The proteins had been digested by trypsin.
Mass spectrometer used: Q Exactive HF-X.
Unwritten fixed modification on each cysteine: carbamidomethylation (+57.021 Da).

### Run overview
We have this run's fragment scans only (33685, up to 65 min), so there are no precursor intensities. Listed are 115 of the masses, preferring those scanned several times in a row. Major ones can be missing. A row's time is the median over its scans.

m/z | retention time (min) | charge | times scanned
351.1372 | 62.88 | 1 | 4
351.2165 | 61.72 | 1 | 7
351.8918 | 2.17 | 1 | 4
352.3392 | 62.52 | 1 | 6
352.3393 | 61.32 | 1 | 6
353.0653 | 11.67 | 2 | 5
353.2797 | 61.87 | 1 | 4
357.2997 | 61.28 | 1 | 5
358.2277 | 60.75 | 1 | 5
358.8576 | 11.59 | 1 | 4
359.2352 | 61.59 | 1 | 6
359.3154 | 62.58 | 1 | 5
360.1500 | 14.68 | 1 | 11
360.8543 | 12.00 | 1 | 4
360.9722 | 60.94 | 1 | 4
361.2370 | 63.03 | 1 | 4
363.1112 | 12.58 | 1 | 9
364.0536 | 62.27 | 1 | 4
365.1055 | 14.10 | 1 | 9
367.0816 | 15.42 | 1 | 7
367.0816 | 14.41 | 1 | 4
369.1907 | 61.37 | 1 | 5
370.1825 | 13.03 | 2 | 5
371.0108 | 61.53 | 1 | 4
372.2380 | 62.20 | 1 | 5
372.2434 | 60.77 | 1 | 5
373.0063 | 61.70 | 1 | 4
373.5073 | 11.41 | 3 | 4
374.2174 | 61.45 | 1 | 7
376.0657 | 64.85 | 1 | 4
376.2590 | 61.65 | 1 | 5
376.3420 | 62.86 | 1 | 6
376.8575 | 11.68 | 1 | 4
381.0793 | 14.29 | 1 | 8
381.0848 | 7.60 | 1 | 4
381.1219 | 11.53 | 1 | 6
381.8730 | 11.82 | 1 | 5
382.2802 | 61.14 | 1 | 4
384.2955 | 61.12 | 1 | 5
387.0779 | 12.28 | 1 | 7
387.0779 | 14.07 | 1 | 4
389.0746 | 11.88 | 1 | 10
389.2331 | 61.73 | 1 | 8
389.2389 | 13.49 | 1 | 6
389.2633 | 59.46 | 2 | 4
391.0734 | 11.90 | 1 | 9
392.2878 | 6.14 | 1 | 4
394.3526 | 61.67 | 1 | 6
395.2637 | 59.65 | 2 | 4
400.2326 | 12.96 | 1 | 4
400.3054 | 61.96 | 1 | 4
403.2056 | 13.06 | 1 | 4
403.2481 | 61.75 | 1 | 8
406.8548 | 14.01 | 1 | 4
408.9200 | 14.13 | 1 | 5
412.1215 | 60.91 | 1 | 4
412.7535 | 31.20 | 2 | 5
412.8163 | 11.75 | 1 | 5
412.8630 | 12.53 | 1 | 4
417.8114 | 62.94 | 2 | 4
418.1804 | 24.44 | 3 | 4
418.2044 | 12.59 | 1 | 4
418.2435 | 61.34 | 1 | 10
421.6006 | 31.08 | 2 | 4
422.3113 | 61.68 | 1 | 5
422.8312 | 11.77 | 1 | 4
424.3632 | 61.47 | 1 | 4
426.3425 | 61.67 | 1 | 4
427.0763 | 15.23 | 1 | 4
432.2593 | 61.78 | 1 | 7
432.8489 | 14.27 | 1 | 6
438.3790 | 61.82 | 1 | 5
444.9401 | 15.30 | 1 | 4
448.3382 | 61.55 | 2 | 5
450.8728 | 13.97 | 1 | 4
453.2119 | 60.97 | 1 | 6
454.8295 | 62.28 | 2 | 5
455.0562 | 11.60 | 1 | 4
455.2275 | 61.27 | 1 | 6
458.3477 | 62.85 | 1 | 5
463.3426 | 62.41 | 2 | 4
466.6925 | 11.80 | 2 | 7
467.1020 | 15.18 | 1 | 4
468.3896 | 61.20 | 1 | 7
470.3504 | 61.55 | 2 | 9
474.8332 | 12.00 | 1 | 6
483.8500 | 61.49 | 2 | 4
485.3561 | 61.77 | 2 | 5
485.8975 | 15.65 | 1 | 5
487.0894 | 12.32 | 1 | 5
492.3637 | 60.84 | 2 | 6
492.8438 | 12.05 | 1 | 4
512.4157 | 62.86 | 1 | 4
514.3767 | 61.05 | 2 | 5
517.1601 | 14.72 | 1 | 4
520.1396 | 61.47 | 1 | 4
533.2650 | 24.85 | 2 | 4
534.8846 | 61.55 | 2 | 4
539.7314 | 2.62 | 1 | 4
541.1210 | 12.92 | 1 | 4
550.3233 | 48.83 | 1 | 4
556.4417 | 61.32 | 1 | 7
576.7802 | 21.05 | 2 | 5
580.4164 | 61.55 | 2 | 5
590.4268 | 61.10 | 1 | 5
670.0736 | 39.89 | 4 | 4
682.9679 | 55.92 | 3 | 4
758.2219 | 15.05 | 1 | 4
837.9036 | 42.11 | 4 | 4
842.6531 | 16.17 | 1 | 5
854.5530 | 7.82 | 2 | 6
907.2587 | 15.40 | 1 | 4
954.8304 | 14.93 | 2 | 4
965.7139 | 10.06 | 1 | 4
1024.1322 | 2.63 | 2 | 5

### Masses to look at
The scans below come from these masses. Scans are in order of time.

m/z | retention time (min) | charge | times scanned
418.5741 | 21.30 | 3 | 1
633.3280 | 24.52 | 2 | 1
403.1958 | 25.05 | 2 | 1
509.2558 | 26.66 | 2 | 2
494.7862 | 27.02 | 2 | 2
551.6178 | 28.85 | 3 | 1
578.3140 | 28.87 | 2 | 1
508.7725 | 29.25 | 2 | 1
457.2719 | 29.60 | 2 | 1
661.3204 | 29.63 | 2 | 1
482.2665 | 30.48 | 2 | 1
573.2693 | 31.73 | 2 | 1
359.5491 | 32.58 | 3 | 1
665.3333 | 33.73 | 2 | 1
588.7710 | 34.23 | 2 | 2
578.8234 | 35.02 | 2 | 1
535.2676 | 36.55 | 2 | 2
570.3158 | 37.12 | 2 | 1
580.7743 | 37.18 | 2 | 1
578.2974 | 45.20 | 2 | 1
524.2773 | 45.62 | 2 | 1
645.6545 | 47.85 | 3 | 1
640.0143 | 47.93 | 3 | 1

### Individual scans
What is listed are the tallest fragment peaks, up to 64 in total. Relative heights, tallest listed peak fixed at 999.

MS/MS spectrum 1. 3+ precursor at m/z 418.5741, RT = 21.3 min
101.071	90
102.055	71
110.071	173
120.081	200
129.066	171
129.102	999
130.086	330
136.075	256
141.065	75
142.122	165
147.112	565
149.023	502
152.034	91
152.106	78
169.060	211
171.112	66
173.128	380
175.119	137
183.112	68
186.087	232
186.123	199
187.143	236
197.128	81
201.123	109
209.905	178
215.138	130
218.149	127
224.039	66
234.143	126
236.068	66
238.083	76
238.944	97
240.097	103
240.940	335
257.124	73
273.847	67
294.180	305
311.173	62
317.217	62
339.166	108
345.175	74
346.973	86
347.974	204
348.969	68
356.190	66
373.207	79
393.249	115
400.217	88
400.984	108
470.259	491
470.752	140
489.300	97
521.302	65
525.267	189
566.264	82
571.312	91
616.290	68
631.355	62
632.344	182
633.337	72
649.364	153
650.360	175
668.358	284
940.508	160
Possible identities:
1. LTVSGKPTPPEK 0.99
Peak identities:
m/z 102.06: immonium E
m/z 129.10: y1-H2O
m/z 130.09: y1-NH3
m/z 147.11: y1
m/z 187.14: a2
m/z 197.13: b2-H2O
m/z 215.14: b2
m/z 345.18: int TVSG
m/z 373.21: y3
m/z 470.26: y4
m/z 470.75: y9 2+
m/z 571.31: y5
m/z 668.36: y6
m/z 940.51: y9

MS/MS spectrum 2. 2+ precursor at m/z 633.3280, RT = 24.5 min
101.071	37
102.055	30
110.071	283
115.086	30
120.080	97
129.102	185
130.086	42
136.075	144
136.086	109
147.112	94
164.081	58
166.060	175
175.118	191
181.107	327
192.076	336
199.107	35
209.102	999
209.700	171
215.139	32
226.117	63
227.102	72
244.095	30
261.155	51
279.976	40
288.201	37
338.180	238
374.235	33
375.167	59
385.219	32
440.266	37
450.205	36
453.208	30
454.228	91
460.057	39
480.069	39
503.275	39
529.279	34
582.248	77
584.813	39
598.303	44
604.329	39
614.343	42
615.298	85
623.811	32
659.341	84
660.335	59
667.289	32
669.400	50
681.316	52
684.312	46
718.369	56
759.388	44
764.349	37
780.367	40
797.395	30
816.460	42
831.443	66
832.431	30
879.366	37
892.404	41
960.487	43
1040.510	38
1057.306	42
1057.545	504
Possible identities:
1. AHPELNTELNK 0.99
Peak identities:
m/z 102.06: immonium E
m/z 110.07: immonium H
m/z 129.10: y1-H2O
m/z 130.09: y1-NH3
m/z 147.11: y1
m/z 181.11: a2
m/z 199.11: int PE-CO
m/z 209.10: b2
m/z 227.10: int PE
m/z 261.16: y2
m/z 374.24: y3
m/z 454.23: int PELN
m/z 503.28: y4
m/z 529.28: y9 2+
m/z 604.33: y5
m/z 684.31: int PELNTE
m/z 718.37: y6
m/z 831.44: y7
m/z 892.40: b8
m/z 960.49: y8
m/z 1040.51: y9-NH3
m/z 1057.55: y9

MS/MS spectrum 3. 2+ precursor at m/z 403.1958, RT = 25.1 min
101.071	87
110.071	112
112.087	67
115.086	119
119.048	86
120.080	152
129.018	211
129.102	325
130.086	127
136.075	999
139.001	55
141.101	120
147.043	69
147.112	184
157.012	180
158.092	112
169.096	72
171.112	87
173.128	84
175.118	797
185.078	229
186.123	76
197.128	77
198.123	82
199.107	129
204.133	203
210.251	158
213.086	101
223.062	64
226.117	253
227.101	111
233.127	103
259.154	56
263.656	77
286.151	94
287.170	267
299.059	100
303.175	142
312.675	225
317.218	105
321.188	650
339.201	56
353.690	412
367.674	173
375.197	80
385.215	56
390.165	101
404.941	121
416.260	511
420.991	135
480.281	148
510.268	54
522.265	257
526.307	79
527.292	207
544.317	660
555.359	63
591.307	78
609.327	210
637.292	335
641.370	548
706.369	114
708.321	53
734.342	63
Possible identities:
1. APDFAER 0.95
Peak identities:
m/z 112.09: immonium R-NH3
m/z 120.08: immonium F
m/z 141.10: a2
m/z 158.09: y1-NH3
m/z 169.10: b2
m/z 175.12: y1
m/z 286.15: y2-H2O
m/z 367.67: y6 2+
m/z 375.20: y3
m/z 522.27: y4
m/z 637.29: y5
m/z 734.34: y6

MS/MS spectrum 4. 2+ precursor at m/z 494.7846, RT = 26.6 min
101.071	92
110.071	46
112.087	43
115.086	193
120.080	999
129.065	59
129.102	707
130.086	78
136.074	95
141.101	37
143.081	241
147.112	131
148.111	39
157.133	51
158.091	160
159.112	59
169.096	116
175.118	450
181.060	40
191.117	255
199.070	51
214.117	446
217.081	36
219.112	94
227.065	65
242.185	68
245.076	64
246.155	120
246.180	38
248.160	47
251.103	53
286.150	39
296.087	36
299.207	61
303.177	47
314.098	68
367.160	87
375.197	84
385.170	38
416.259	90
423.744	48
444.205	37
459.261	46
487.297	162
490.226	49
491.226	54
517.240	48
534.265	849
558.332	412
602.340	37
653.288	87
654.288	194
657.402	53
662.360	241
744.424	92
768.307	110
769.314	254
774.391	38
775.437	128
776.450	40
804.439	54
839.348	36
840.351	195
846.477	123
Possible identities:
1. AAALKPFDR 0.99
Peak identities:
m/z 112.09: immonium R-NH3
m/z 115.09: a2
m/z 120.08: immonium F
m/z 143.08: b2
m/z 158.09: y1-NH3
m/z 175.12: y1
m/z 214.12: b3
m/z 242.19: int LK
m/z 423.74: y7 2+
m/z 459.26: y8 2+
m/z 517.24: y4-NH3
m/z 534.27: y4
m/z 662.36: y5
m/z 775.44: y6
m/z 846.48: y7
Another precursor seems to contribute: FADYDEAR [z=2] - b2 219.11, y2 246.16, y3 375.20, y4 490.23, y5 653.29, y6 768.31, y7 839.35

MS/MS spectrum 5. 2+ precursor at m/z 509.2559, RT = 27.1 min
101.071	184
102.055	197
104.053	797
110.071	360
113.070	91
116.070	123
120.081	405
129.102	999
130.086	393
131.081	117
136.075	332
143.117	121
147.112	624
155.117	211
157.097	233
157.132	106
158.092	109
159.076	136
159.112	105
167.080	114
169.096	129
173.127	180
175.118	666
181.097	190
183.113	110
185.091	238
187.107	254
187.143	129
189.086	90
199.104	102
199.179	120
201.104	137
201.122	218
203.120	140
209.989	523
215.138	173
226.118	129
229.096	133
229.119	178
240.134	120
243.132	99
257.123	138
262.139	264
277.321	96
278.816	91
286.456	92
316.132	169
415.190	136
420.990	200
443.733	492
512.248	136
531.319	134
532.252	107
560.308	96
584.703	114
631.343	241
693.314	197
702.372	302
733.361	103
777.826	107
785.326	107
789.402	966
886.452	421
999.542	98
Possible identities:
1. MPSAANAIDK 0.99
Peak identities:
m/z 104.05: immonium M
m/z 129.10: y1-H2O
m/z 130.09: y1-NH3
m/z 147.11: y1
m/z 201.10: a2
m/z 229.10: b2
m/z 257.12: int AAN
m/z 262.14: y2
m/z 316.13: b3
m/z 443.73: y9 2+
m/z 512.25: int PSAANA
m/z 560.31: y5
m/z 631.34: y6
m/z 702.37: y7
m/z 789.40: y8
m/z 886.45: y9

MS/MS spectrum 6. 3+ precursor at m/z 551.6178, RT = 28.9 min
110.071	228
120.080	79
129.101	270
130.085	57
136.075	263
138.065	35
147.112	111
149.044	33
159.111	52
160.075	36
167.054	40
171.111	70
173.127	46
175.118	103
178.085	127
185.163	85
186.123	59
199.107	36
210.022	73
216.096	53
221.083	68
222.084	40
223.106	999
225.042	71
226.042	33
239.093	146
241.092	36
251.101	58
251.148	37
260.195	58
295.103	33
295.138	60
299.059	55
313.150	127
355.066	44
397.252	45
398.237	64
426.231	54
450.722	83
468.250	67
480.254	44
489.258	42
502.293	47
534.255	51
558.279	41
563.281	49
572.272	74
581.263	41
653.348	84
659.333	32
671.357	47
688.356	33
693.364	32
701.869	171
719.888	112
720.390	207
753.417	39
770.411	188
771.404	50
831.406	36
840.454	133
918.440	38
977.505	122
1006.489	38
Possible identities:
1. SYPTNIHSVQEHLK 0.99
Peak identities:
m/z 110.07: immonium H
m/z 129.10: y1-H2O
m/z 130.09: y1-NH3
m/z 136.08: immonium Y
m/z 147.11: y1
m/z 171.11: int PT-CO
m/z 199.11: int PT
m/z 216.10: int TN
m/z 223.11: a2
m/z 251.10: b2
m/z 251.15: int IH
m/z 260.20: y2
m/z 295.14: int PTN-H2O
m/z 313.15: int PTN
m/z 397.25: y3
m/z 426.23: int PTNI
m/z 468.25: y12 3+
m/z 480.25: y8-H2O 2+
m/z 489.26: y8 2+
m/z 653.35: y11 2+
m/z 693.36: y12-NH3 2+
m/z 701.87: y12 2+
m/z 753.42: y6
m/z 840.45: y7
m/z 977.51: y8

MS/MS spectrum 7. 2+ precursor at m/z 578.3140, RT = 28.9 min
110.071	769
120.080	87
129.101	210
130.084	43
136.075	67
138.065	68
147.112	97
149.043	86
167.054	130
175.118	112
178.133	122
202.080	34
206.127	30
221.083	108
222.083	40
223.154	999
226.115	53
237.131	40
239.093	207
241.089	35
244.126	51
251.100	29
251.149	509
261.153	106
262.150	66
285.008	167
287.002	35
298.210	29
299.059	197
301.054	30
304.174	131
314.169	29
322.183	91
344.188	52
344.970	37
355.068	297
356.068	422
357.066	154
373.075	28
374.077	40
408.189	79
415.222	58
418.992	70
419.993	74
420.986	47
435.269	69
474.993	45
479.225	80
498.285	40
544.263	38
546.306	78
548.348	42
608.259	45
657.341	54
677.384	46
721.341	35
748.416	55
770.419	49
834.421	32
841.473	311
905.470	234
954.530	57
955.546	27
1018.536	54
Possible identities:
1. HIALLEAM(ox)NK 0.99
Peak identities:
m/z 110.07: immonium H
m/z 129.10: y1-H2O
m/z 130.08: y1-NH3
m/z 147.11: y1
m/z 223.15: a2
m/z 244.13: y2-NH3
m/z 251.15: b2
m/z 261.15: y2
m/z 298.21: int IAL
m/z 304.17: b3-H2O
m/z 314.17: int LEA
m/z 322.18: b3
m/z 344.19: y3-CH4SO
m/z 408.19: y3
m/z 435.27: b4
m/z 479.23: y4
m/z 546.31: prec-CH4SO 2+
m/z 548.35: b5
m/z 841.47: y8-CH4SO
m/z 905.47: y8

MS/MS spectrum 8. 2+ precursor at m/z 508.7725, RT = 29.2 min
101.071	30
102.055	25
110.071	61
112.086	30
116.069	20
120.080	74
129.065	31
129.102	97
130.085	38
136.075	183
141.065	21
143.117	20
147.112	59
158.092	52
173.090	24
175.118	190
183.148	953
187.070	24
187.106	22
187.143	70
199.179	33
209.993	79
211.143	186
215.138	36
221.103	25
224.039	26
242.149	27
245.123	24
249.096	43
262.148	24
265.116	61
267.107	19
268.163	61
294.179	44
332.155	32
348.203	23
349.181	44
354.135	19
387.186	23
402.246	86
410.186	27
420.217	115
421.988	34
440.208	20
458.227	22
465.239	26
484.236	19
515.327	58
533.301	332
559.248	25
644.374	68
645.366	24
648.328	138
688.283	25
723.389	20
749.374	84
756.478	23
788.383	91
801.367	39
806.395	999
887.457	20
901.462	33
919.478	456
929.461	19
Possible identities:
1. PLGTDLASSR 0.99
Peak identities:
m/z 112.09: immonium R-NH3
m/z 158.09: y1-NH3
m/z 175.12: y1
m/z 183.15: a2
m/z 211.14: b2
m/z 245.12: y2-NH3
m/z 262.15: y2
m/z 268.16: b3
m/z 332.16: y3-NH3
m/z 349.18: y3
m/z 387.19: int LGTD
m/z 420.22: y4
m/z 484.24: b5
m/z 533.30: y5
m/z 648.33: y6
m/z 749.37: y7
m/z 788.38: y8-H2O
m/z 806.40: y8
m/z 901.46: y9-H2O
m/z 919.48: y9

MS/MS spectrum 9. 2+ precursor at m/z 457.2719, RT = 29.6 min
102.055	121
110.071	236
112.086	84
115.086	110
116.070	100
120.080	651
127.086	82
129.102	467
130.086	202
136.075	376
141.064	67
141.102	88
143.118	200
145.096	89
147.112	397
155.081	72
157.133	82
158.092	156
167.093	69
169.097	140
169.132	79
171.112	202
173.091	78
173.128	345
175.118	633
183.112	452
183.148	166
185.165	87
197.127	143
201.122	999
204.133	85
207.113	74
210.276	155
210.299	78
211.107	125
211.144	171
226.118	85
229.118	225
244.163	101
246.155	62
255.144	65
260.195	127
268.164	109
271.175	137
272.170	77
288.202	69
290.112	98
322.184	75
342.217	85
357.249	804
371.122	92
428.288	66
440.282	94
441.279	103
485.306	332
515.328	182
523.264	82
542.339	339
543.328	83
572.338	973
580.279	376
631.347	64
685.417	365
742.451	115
Possible identities:
1. EVISGAPLK 0.99
Peak identities:
m/z 102.06: a1
m/z 129.10: y1-H2O
m/z 130.09: y1-NH3
m/z 147.11: y1
m/z 201.12: a2
m/z 211.11: b2-H2O
m/z 226.12: int GAP
m/z 229.12: b2
m/z 260.20: y2
m/z 357.25: y3
m/z 428.29: y4
m/z 485.31: y5
m/z 572.34: y6
m/z 685.42: y7

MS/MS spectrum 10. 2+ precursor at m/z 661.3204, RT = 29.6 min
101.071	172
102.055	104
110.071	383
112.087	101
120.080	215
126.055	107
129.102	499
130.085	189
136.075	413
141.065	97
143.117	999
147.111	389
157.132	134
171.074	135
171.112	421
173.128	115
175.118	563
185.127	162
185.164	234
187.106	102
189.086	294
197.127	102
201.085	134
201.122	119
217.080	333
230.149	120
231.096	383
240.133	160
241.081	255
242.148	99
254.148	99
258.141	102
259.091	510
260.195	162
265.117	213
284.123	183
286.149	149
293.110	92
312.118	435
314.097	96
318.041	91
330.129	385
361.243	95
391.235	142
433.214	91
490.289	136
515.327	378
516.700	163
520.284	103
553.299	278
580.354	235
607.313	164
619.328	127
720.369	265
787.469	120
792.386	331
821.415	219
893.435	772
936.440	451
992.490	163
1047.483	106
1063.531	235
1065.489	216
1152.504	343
Possible identities:
1. EEAVTGQSEMLK 0.99
Peak identities:
m/z 101.07: immonium Q
m/z 102.06: a1
m/z 129.10: y1-H2O
m/z 130.09: y1-NH3
m/z 147.11: y1
m/z 231.10: a2
m/z 240.13: int VTG-H2O
m/z 241.08: b2-H2O
m/z 258.14: int VTG
m/z 259.09: b2
m/z 260.20: y2
m/z 312.12: b3-H2O
m/z 330.13: b3
m/z 391.24: y3
m/z 520.28: y4
m/z 607.31: y5
m/z 792.39: y7
m/z 893.44: y8
m/z 992.49: y9
m/z 1063.53: y10

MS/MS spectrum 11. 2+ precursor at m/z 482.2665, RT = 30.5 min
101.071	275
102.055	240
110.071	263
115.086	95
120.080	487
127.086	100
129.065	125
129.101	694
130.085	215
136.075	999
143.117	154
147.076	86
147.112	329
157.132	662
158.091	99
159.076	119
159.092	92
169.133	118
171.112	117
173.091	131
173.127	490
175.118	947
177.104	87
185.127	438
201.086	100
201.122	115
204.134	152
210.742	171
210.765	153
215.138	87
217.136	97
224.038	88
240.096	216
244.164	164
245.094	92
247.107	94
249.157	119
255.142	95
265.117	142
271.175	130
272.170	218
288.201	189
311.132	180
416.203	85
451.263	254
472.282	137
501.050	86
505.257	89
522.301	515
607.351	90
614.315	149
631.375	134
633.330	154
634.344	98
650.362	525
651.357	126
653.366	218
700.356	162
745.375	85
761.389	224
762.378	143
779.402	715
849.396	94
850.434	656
Possible identities:
1. LAEQAYLR 0.99
Peak identities:
m/z 101.07: immonium Q
m/z 102.06: immonium E
m/z 136.08: immonium Y
m/z 157.13: a2
m/z 158.09: y1-NH3
m/z 173.09: int AE-CO
m/z 175.12: y1
m/z 185.13: b2
m/z 201.09: int AE
m/z 271.18: y2-NH3
m/z 288.20: y2
m/z 451.26: y3
m/z 522.30: y4
m/z 633.33: y5-NH3
m/z 650.36: y5
m/z 761.39: y6-H2O
m/z 762.38: y6-NH3
m/z 779.40: y6
m/z 850.43: y7

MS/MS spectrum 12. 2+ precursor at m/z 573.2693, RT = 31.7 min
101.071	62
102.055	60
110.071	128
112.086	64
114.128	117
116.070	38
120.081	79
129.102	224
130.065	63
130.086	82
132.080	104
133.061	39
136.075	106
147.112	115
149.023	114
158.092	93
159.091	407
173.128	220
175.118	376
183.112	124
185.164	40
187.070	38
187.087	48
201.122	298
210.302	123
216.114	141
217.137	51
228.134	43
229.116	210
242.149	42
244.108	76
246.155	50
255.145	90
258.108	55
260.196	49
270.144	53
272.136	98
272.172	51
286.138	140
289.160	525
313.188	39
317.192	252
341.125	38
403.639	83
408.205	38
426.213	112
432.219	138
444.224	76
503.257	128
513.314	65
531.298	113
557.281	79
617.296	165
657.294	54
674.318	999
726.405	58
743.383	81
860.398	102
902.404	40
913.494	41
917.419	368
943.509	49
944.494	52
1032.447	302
Possible identities:
1. IDGWGNADAAR 0.99
Peak identities:
m/z 112.09: immonium R-NH3
m/z 158.09: y1-NH3
m/z 159.09: immonium W
m/z 175.12: y1
m/z 187.07: int AD
m/z 201.12: a2
m/z 216.11: int GW-CO
m/z 229.12: b2
m/z 244.11: int GW
m/z 246.16: y2
m/z 258.11: int ADA
m/z 286.14: b3
m/z 317.19: y3
m/z 432.22: y4
m/z 503.26: y5
m/z 617.30: y6
m/z 657.29: y7-NH3
m/z 674.32: y7
m/z 860.40: y8
m/z 917.42: y9
m/z 1032.45: y10

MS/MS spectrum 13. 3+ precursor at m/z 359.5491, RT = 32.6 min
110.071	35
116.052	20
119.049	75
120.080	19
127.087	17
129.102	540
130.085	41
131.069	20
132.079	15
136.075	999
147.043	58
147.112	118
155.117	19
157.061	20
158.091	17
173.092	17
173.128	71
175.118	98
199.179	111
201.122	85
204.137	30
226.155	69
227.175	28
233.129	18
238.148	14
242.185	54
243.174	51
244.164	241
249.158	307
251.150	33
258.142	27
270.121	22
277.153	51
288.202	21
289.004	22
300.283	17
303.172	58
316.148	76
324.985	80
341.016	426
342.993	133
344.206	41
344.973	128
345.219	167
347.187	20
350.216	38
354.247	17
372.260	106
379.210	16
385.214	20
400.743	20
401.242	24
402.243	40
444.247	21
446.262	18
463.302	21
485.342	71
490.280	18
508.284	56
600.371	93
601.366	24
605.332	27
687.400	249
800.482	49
Possible identities:
1. YILSDIKPK 0.99
Peak identities:
m/z 129.10: y1-H2O
m/z 130.09: y1-NH3
m/z 136.08: immonium Y
m/z 147.11: y1
m/z 173.13: int LS-CO
m/z 199.18: int IL-CO
m/z 201.12: int LS
m/z 226.16: y2-H2O
m/z 227.18: int IL
m/z 242.19: int IK
m/z 243.17: y4 2+
m/z 244.16: y2
m/z 249.16: a2
m/z 277.15: b2
m/z 316.15: int LSD
m/z 344.21: y6 2+
m/z 354.25: y3-H2O
m/z 372.26: y3
m/z 400.74: y7 2+
m/z 485.34: y4
m/z 600.37: y5
m/z 687.40: y6
m/z 800.48: y7

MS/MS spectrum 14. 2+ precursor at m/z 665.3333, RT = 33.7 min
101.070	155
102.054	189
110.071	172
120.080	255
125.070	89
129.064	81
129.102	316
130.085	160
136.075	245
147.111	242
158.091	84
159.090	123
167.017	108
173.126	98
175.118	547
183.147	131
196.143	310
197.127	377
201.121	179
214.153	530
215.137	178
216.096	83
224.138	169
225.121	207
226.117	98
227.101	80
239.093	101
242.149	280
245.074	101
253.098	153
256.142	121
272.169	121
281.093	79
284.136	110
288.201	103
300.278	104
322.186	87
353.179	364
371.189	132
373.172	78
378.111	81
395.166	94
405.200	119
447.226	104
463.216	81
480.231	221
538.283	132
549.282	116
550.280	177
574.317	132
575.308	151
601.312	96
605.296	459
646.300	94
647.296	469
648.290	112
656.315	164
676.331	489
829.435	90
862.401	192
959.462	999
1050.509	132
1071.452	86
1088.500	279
Possible identities:
1. QIEPWAGTSQGR 0.99
Peak identities:
m/z 101.07: a1
m/z 102.05: immonium E
m/z 129.06: int AG
m/z 158.09: y1-NH3
m/z 159.09: immonium W
m/z 175.12: y1
m/z 214.15: a2
m/z 216.10: int SQ
m/z 224.14: b2-H2O
m/z 225.12: b2-NH3
m/z 227.10: int EP
m/z 242.15: b2
m/z 256.14: int PW-CO
m/z 284.14: int PW
m/z 353.18: b3-H2O
m/z 371.19: b3
m/z 447.23: y4
m/z 480.23: y9 2+
m/z 605.30: y6
m/z 656.32: prec-H2O 2+
m/z 676.33: y7
m/z 862.40: y8
m/z 959.46: y9
m/z 1088.50: y10

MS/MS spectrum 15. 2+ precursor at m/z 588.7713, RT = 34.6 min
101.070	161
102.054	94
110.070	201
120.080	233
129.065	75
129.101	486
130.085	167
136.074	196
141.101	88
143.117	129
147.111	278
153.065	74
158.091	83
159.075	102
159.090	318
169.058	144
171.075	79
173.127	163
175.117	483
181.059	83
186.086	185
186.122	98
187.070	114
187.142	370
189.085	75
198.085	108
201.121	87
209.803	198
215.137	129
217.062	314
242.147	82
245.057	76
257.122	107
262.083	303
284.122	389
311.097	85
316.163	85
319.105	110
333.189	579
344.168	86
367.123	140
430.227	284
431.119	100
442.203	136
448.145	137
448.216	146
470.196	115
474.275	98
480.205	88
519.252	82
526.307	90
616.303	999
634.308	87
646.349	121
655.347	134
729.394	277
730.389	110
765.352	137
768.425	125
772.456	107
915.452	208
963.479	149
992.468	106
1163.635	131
Possible identities:
1. M(ox)NGELPADWK 0.99
Peak identities:
m/z 102.05: immonium E
m/z 129.10: y1-H2O
m/z 130.09: y1-NH3
m/z 147.11: y1
m/z 159.09: immonium W
m/z 198.09: b2-CH4SO
m/z 245.06: b2-NH3
m/z 262.08: b2
m/z 284.12: int PAD
m/z 316.16: y2-NH3
m/z 319.11: b3
m/z 333.19: y2
m/z 431.12: b4-NH3
m/z 448.15: b4
m/z 448.22: y3
m/z 470.20: int PADW
m/z 519.25: y4
m/z 616.30: y5
m/z 915.45: y8

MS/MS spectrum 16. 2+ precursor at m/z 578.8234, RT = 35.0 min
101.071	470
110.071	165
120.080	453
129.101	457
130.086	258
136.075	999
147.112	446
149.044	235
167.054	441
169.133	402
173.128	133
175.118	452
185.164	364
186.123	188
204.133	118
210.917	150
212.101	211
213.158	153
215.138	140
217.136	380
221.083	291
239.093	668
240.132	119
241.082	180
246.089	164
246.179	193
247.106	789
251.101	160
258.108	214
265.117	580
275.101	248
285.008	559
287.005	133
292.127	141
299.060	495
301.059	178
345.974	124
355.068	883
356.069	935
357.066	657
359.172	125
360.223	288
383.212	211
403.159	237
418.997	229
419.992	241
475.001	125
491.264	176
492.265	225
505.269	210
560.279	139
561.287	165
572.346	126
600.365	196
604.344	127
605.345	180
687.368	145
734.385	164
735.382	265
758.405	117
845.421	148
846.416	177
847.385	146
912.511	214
Possible identities:
1. IMPNTPSLVGK 0.90
Peak identities:
m/z 129.10: y1-H2O
m/z 130.09: y1-NH3
m/z 147.11: y1
m/z 186.12: y2-H2O
m/z 204.13: y2
m/z 217.14: a2
m/z 600.37: y6
m/z 912.51: y9

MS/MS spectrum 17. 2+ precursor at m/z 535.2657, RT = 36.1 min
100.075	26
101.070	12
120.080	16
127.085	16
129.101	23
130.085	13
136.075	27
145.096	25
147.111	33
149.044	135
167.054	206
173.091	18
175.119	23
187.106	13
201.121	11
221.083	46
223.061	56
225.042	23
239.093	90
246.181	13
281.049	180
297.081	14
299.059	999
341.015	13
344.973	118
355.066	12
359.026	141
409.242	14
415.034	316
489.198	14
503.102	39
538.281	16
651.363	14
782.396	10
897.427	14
Possible identities:
1. ATDMIEYVK 0.90
Peak identities:
m/z 129.10: y1-H2O
m/z 130.09: y1-NH3
m/z 136.08: immonium Y
m/z 145.10: a2
m/z 147.11: y1
m/z 173.09: b2
m/z 246.18: y2
m/z 409.24: y3
m/z 538.28: y4
m/z 651.36: y5
m/z 782.40: y6
m/z 897.43: y7

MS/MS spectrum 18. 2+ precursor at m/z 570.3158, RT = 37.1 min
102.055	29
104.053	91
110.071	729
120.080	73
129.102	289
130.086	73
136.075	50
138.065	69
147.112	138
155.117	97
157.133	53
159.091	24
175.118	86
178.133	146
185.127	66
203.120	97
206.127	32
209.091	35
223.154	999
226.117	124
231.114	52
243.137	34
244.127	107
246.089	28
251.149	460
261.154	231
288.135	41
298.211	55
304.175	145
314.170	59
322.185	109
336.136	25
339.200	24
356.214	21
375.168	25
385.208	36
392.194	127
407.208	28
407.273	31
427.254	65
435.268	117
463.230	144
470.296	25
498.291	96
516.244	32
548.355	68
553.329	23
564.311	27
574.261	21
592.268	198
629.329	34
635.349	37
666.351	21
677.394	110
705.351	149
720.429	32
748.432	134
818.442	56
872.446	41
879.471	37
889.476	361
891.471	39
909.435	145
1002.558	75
Compared with scan 7, this peptide measures about 16.00 Da lighter. The peaks in common include scan 7's b2, b3, b4, b5, y1 and y2. Moved by the same mass: that scan's y3 to 392.19, y4 to 463.23, y8 to 889.48.
Possible identities:
1. HIALLEAMNK 0.99
Peak identities:
m/z 102.06: immonium E
m/z 104.05: immonium M
m/z 110.07: immonium H
m/z 129.10: y1-H2O
m/z 130.09: y1-NH3
m/z 147.11: y1
m/z 157.13: int IA-CO
m/z 185.13: int IA
m/z 223.15: a2
m/z 244.13: y2-NH3
m/z 246.09: int MN
m/z 251.15: b2
m/z 261.15: y2
m/z 298.21: int IAL
m/z 304.18: b3-H2O
m/z 314.17: int LEA
m/z 322.19: b3
m/z 339.20: b6 2+
m/z 356.21: int LLE
m/z 375.17: y3-NH3
m/z 392.19: y3
m/z 407.27: a4
m/z 427.25: int ALLE
m/z 435.27: b4
m/z 463.23: y4
m/z 548.36: b5
m/z 574.26: y5-H2O
m/z 592.27: y5
m/z 677.39: b6
m/z 705.35: y6
m/z 748.43: b7
m/z 818.44: y7
m/z 872.45: y8-NH3
m/z 879.47: b8
m/z 889.48: y8
m/z 1002.56: y9

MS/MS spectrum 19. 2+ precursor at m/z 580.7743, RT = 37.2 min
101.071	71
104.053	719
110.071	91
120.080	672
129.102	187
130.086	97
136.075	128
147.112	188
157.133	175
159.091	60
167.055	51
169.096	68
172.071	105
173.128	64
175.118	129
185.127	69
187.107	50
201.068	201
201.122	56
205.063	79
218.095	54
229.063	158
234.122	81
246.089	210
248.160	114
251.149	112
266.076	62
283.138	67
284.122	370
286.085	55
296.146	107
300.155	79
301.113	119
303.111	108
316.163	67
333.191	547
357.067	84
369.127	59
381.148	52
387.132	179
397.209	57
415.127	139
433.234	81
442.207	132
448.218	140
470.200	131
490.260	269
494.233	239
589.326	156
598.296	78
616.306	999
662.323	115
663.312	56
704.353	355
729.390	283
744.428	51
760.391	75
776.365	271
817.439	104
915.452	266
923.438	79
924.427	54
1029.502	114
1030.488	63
Compared with scan 15, the neutral mass is about 15.99 Da lighter. Recurring here: scan 15's y1, y2, y3, y5 and y8. Moved by the same mass: scan 15's b2 to 246.09, b3 to 303.11.
Possible identities:
1. MNGELPADWK 0.99
Peak identities:
m/z 104.05: immonium M
m/z 129.10: y1-H2O
m/z 130.09: y1-NH3
m/z 147.11: y1
m/z 159.09: immonium W
m/z 169.10: int PA
m/z 172.07: int NG
m/z 218.10: a2
m/z 229.06: b2-NH3
m/z 246.09: b2
m/z 284.12: int PAD
m/z 286.09: b3-NH3
m/z 300.16: int GEL
m/z 301.11: int NGE
m/z 303.11: b3
m/z 316.16: y2-NH3
m/z 333.19: y2
m/z 397.21: int GELP
m/z 415.13: b4-NH3
m/z 448.22: y3
m/z 470.20: int PADW
m/z 598.30: y5-H2O
m/z 616.31: y5
m/z 729.39: y6
m/z 915.45: y8
m/z 1029.50: y9

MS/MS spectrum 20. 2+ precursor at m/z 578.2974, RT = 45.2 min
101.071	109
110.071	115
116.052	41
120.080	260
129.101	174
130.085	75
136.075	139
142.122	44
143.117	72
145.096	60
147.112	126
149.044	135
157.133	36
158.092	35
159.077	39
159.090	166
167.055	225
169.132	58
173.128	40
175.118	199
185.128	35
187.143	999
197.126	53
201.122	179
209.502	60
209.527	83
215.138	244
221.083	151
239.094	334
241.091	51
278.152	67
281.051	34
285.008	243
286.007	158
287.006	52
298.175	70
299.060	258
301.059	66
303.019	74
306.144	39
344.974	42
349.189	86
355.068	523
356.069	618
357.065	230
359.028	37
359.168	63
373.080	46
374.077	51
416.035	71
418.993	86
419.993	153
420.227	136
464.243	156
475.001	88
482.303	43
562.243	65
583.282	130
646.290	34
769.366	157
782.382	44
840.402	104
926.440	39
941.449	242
Possible identities:
1. TLTAWYAAMK 0.99
Peak identities:
m/z 129.10: y1-H2O
m/z 130.09: y1-NH3
m/z 136.08: immonium Y
m/z 147.11: y1
m/z 159.09: immonium W
m/z 187.14: a2
m/z 197.13: b2-H2O
m/z 215.14: b2
m/z 278.15: y2
m/z 298.18: b3-H2O
m/z 306.14: int YAA
m/z 349.19: y3
m/z 359.17: int TAW
m/z 420.23: y4
m/z 583.28: y5
m/z 769.37: y6
m/z 840.40: y7
m/z 941.45: y8

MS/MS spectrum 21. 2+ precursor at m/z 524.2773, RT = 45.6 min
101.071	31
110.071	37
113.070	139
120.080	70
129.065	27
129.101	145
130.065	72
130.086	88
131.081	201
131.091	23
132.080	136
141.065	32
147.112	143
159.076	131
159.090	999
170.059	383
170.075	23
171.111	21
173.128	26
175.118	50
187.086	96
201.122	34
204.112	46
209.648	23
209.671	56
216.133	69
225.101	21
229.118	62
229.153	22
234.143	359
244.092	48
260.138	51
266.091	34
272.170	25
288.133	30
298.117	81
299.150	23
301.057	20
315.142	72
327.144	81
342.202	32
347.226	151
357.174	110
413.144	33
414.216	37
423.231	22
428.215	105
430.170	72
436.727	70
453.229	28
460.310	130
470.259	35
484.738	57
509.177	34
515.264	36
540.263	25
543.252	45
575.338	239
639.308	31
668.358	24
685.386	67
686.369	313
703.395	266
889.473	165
Possible identities:
1. GTWQDLLSK 0.99
Peak identities:
m/z 101.07: immonium Q
m/z 129.10: y1-H2O
m/z 130.09: y1-NH3
m/z 131.08: a2
m/z 131.09: y1-NH3 iso1
m/z 141.07: b2-H2O
m/z 147.11: y1
m/z 159.08: b2
m/z 159.09: immonium W
m/z 173.13: int LS-CO
m/z 201.12: int LS
m/z 216.13: y2-H2O
m/z 229.12: int DL
m/z 234.14: y2
m/z 244.09: int QD
m/z 260.14: int TW-CO
m/z 288.13: int TW
m/z 315.14: int WQ
m/z 327.14: b3-H2O
m/z 342.20: int DLL
m/z 347.23: y3
m/z 357.17: int QDL
m/z 430.17: int WQD
m/z 436.73: y7-NH3 2+
m/z 460.31: y4
m/z 470.26: int QDLL
m/z 515.26: prec-H2O 2+
m/z 543.25: int WQDL
m/z 575.34: y5
m/z 685.39: y6-H2O
m/z 686.37: y6-NH3
m/z 703.40: y6
m/z 889.47: y7

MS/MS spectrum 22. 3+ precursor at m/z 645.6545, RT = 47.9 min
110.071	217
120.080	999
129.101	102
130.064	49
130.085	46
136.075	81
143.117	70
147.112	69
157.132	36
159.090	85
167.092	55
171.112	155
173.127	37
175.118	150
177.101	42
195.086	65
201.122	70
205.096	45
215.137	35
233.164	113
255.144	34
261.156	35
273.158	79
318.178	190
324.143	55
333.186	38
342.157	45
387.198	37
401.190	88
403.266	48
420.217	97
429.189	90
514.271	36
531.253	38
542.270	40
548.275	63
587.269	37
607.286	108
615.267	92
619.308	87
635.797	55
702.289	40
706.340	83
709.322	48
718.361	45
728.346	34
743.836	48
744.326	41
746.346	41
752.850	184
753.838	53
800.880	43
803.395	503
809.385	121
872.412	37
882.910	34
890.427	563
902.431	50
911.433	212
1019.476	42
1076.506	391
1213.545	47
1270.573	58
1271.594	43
Possible identities:
1. IGFLSFGHWSPSAQSGTR 0.99
Peak identities:
m/z 110.07: immonium H
m/z 120.08: immonium F
m/z 143.12: a2
m/z 159.09: immonium W
m/z 167.09: int GH-CO
m/z 171.11: b2
m/z 173.13: int LS-CO
m/z 175.12: y1
m/z 177.10: int GF-CO
m/z 195.09: int GH
m/z 201.12: int LS
m/z 205.10: int GF
m/z 233.16: int FL-CO
m/z 261.16: int FL
m/z 318.18: b3
m/z 324.14: int HW
m/z 333.19: y3
m/z 420.22: y4
m/z 531.25: y5-NH3
m/z 548.28: y5
m/z 607.29: y11 2+
m/z 619.31: y6
m/z 635.80: y12 2+
m/z 706.34: y7
m/z 709.32: y13 2+
m/z 743.84: y14-H2O 2+
m/z 744.33: y14-NH3 2+
m/z 752.85: y14 2+
m/z 800.88: y15-NH3 2+
m/z 803.40: y8
m/z 809.39: y15 2+
m/z 872.41: y9-H2O
m/z 882.91: y16 2+
m/z 890.43: y9
m/z 902.43: y17-H2O 2+
m/z 911.43: y17 2+
m/z 1076.51: y10
m/z 1213.55: y11
m/z 1270.57: y12

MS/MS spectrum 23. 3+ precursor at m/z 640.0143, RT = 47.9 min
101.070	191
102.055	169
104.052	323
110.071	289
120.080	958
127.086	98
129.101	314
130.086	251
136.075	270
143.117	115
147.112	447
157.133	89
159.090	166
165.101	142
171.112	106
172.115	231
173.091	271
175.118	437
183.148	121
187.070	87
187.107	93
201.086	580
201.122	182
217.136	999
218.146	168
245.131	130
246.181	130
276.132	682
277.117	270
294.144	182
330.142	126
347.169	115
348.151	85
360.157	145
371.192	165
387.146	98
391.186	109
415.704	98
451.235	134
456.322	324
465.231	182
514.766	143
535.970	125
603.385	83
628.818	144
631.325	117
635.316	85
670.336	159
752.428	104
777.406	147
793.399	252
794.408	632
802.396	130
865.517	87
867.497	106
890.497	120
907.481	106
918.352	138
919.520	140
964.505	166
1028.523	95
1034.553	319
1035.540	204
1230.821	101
Possible identities:
1. HYRPEFVVLDTVMLAK 0.99
Peak identities:
m/z 102.06: immonium E
m/z 104.05: immonium M
m/z 110.07: immonium H
m/z 120.08: immonium F
m/z 129.10: y1-H2O
m/z 130.09: y1-NH3
m/z 136.08: immonium Y
m/z 147.11: y1
m/z 201.12: y2-NH3
m/z 218.15: y2
m/z 415.70: b6 2+
m/z 465.23: b7 2+
m/z 514.77: b8 2+
m/z 628.82: b10 2+
m/z 670.34: b11-H2O 2+
m/z 777.41: y7
m/z 794.41: b13 2+
m/z 890.50: y8
m/z 1028.52: b8

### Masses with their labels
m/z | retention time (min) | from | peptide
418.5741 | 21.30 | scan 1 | LTVSGKPTPPEK
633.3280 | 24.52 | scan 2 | AHPELNTELNK
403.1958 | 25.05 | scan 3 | APDFAER
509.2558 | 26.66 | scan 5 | MPSAANAIDK
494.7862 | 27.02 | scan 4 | AAALKPFDR
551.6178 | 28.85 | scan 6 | SYPTNIHSVQEHLK
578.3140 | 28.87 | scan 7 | HIALLEAM(ox)NK
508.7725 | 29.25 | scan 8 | PLGTDLASSR
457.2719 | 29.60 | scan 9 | EVISGAPLK
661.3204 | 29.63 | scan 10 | EEAVTGQSEMLK
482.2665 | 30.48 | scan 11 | LAEQAYLR
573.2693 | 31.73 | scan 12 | IDGWGNADAAR
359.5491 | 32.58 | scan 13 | YILSDIKPK
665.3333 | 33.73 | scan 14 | QIEPWAGTSQGR
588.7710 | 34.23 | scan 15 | M(ox)NGELPADWK
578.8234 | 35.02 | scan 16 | IMPNTPSLVGK
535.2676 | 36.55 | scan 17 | ATDMIEYVK
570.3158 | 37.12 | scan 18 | HIALLEAMNK
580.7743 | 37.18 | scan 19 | MNGELPADWK
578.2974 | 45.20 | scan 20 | TLTAWYAAMK
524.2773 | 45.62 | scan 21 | GTWQDLLSK
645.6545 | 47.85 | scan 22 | IGFLSFGHWSPSAQSGTR
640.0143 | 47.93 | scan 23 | HYRPEFVVLDTVMLAK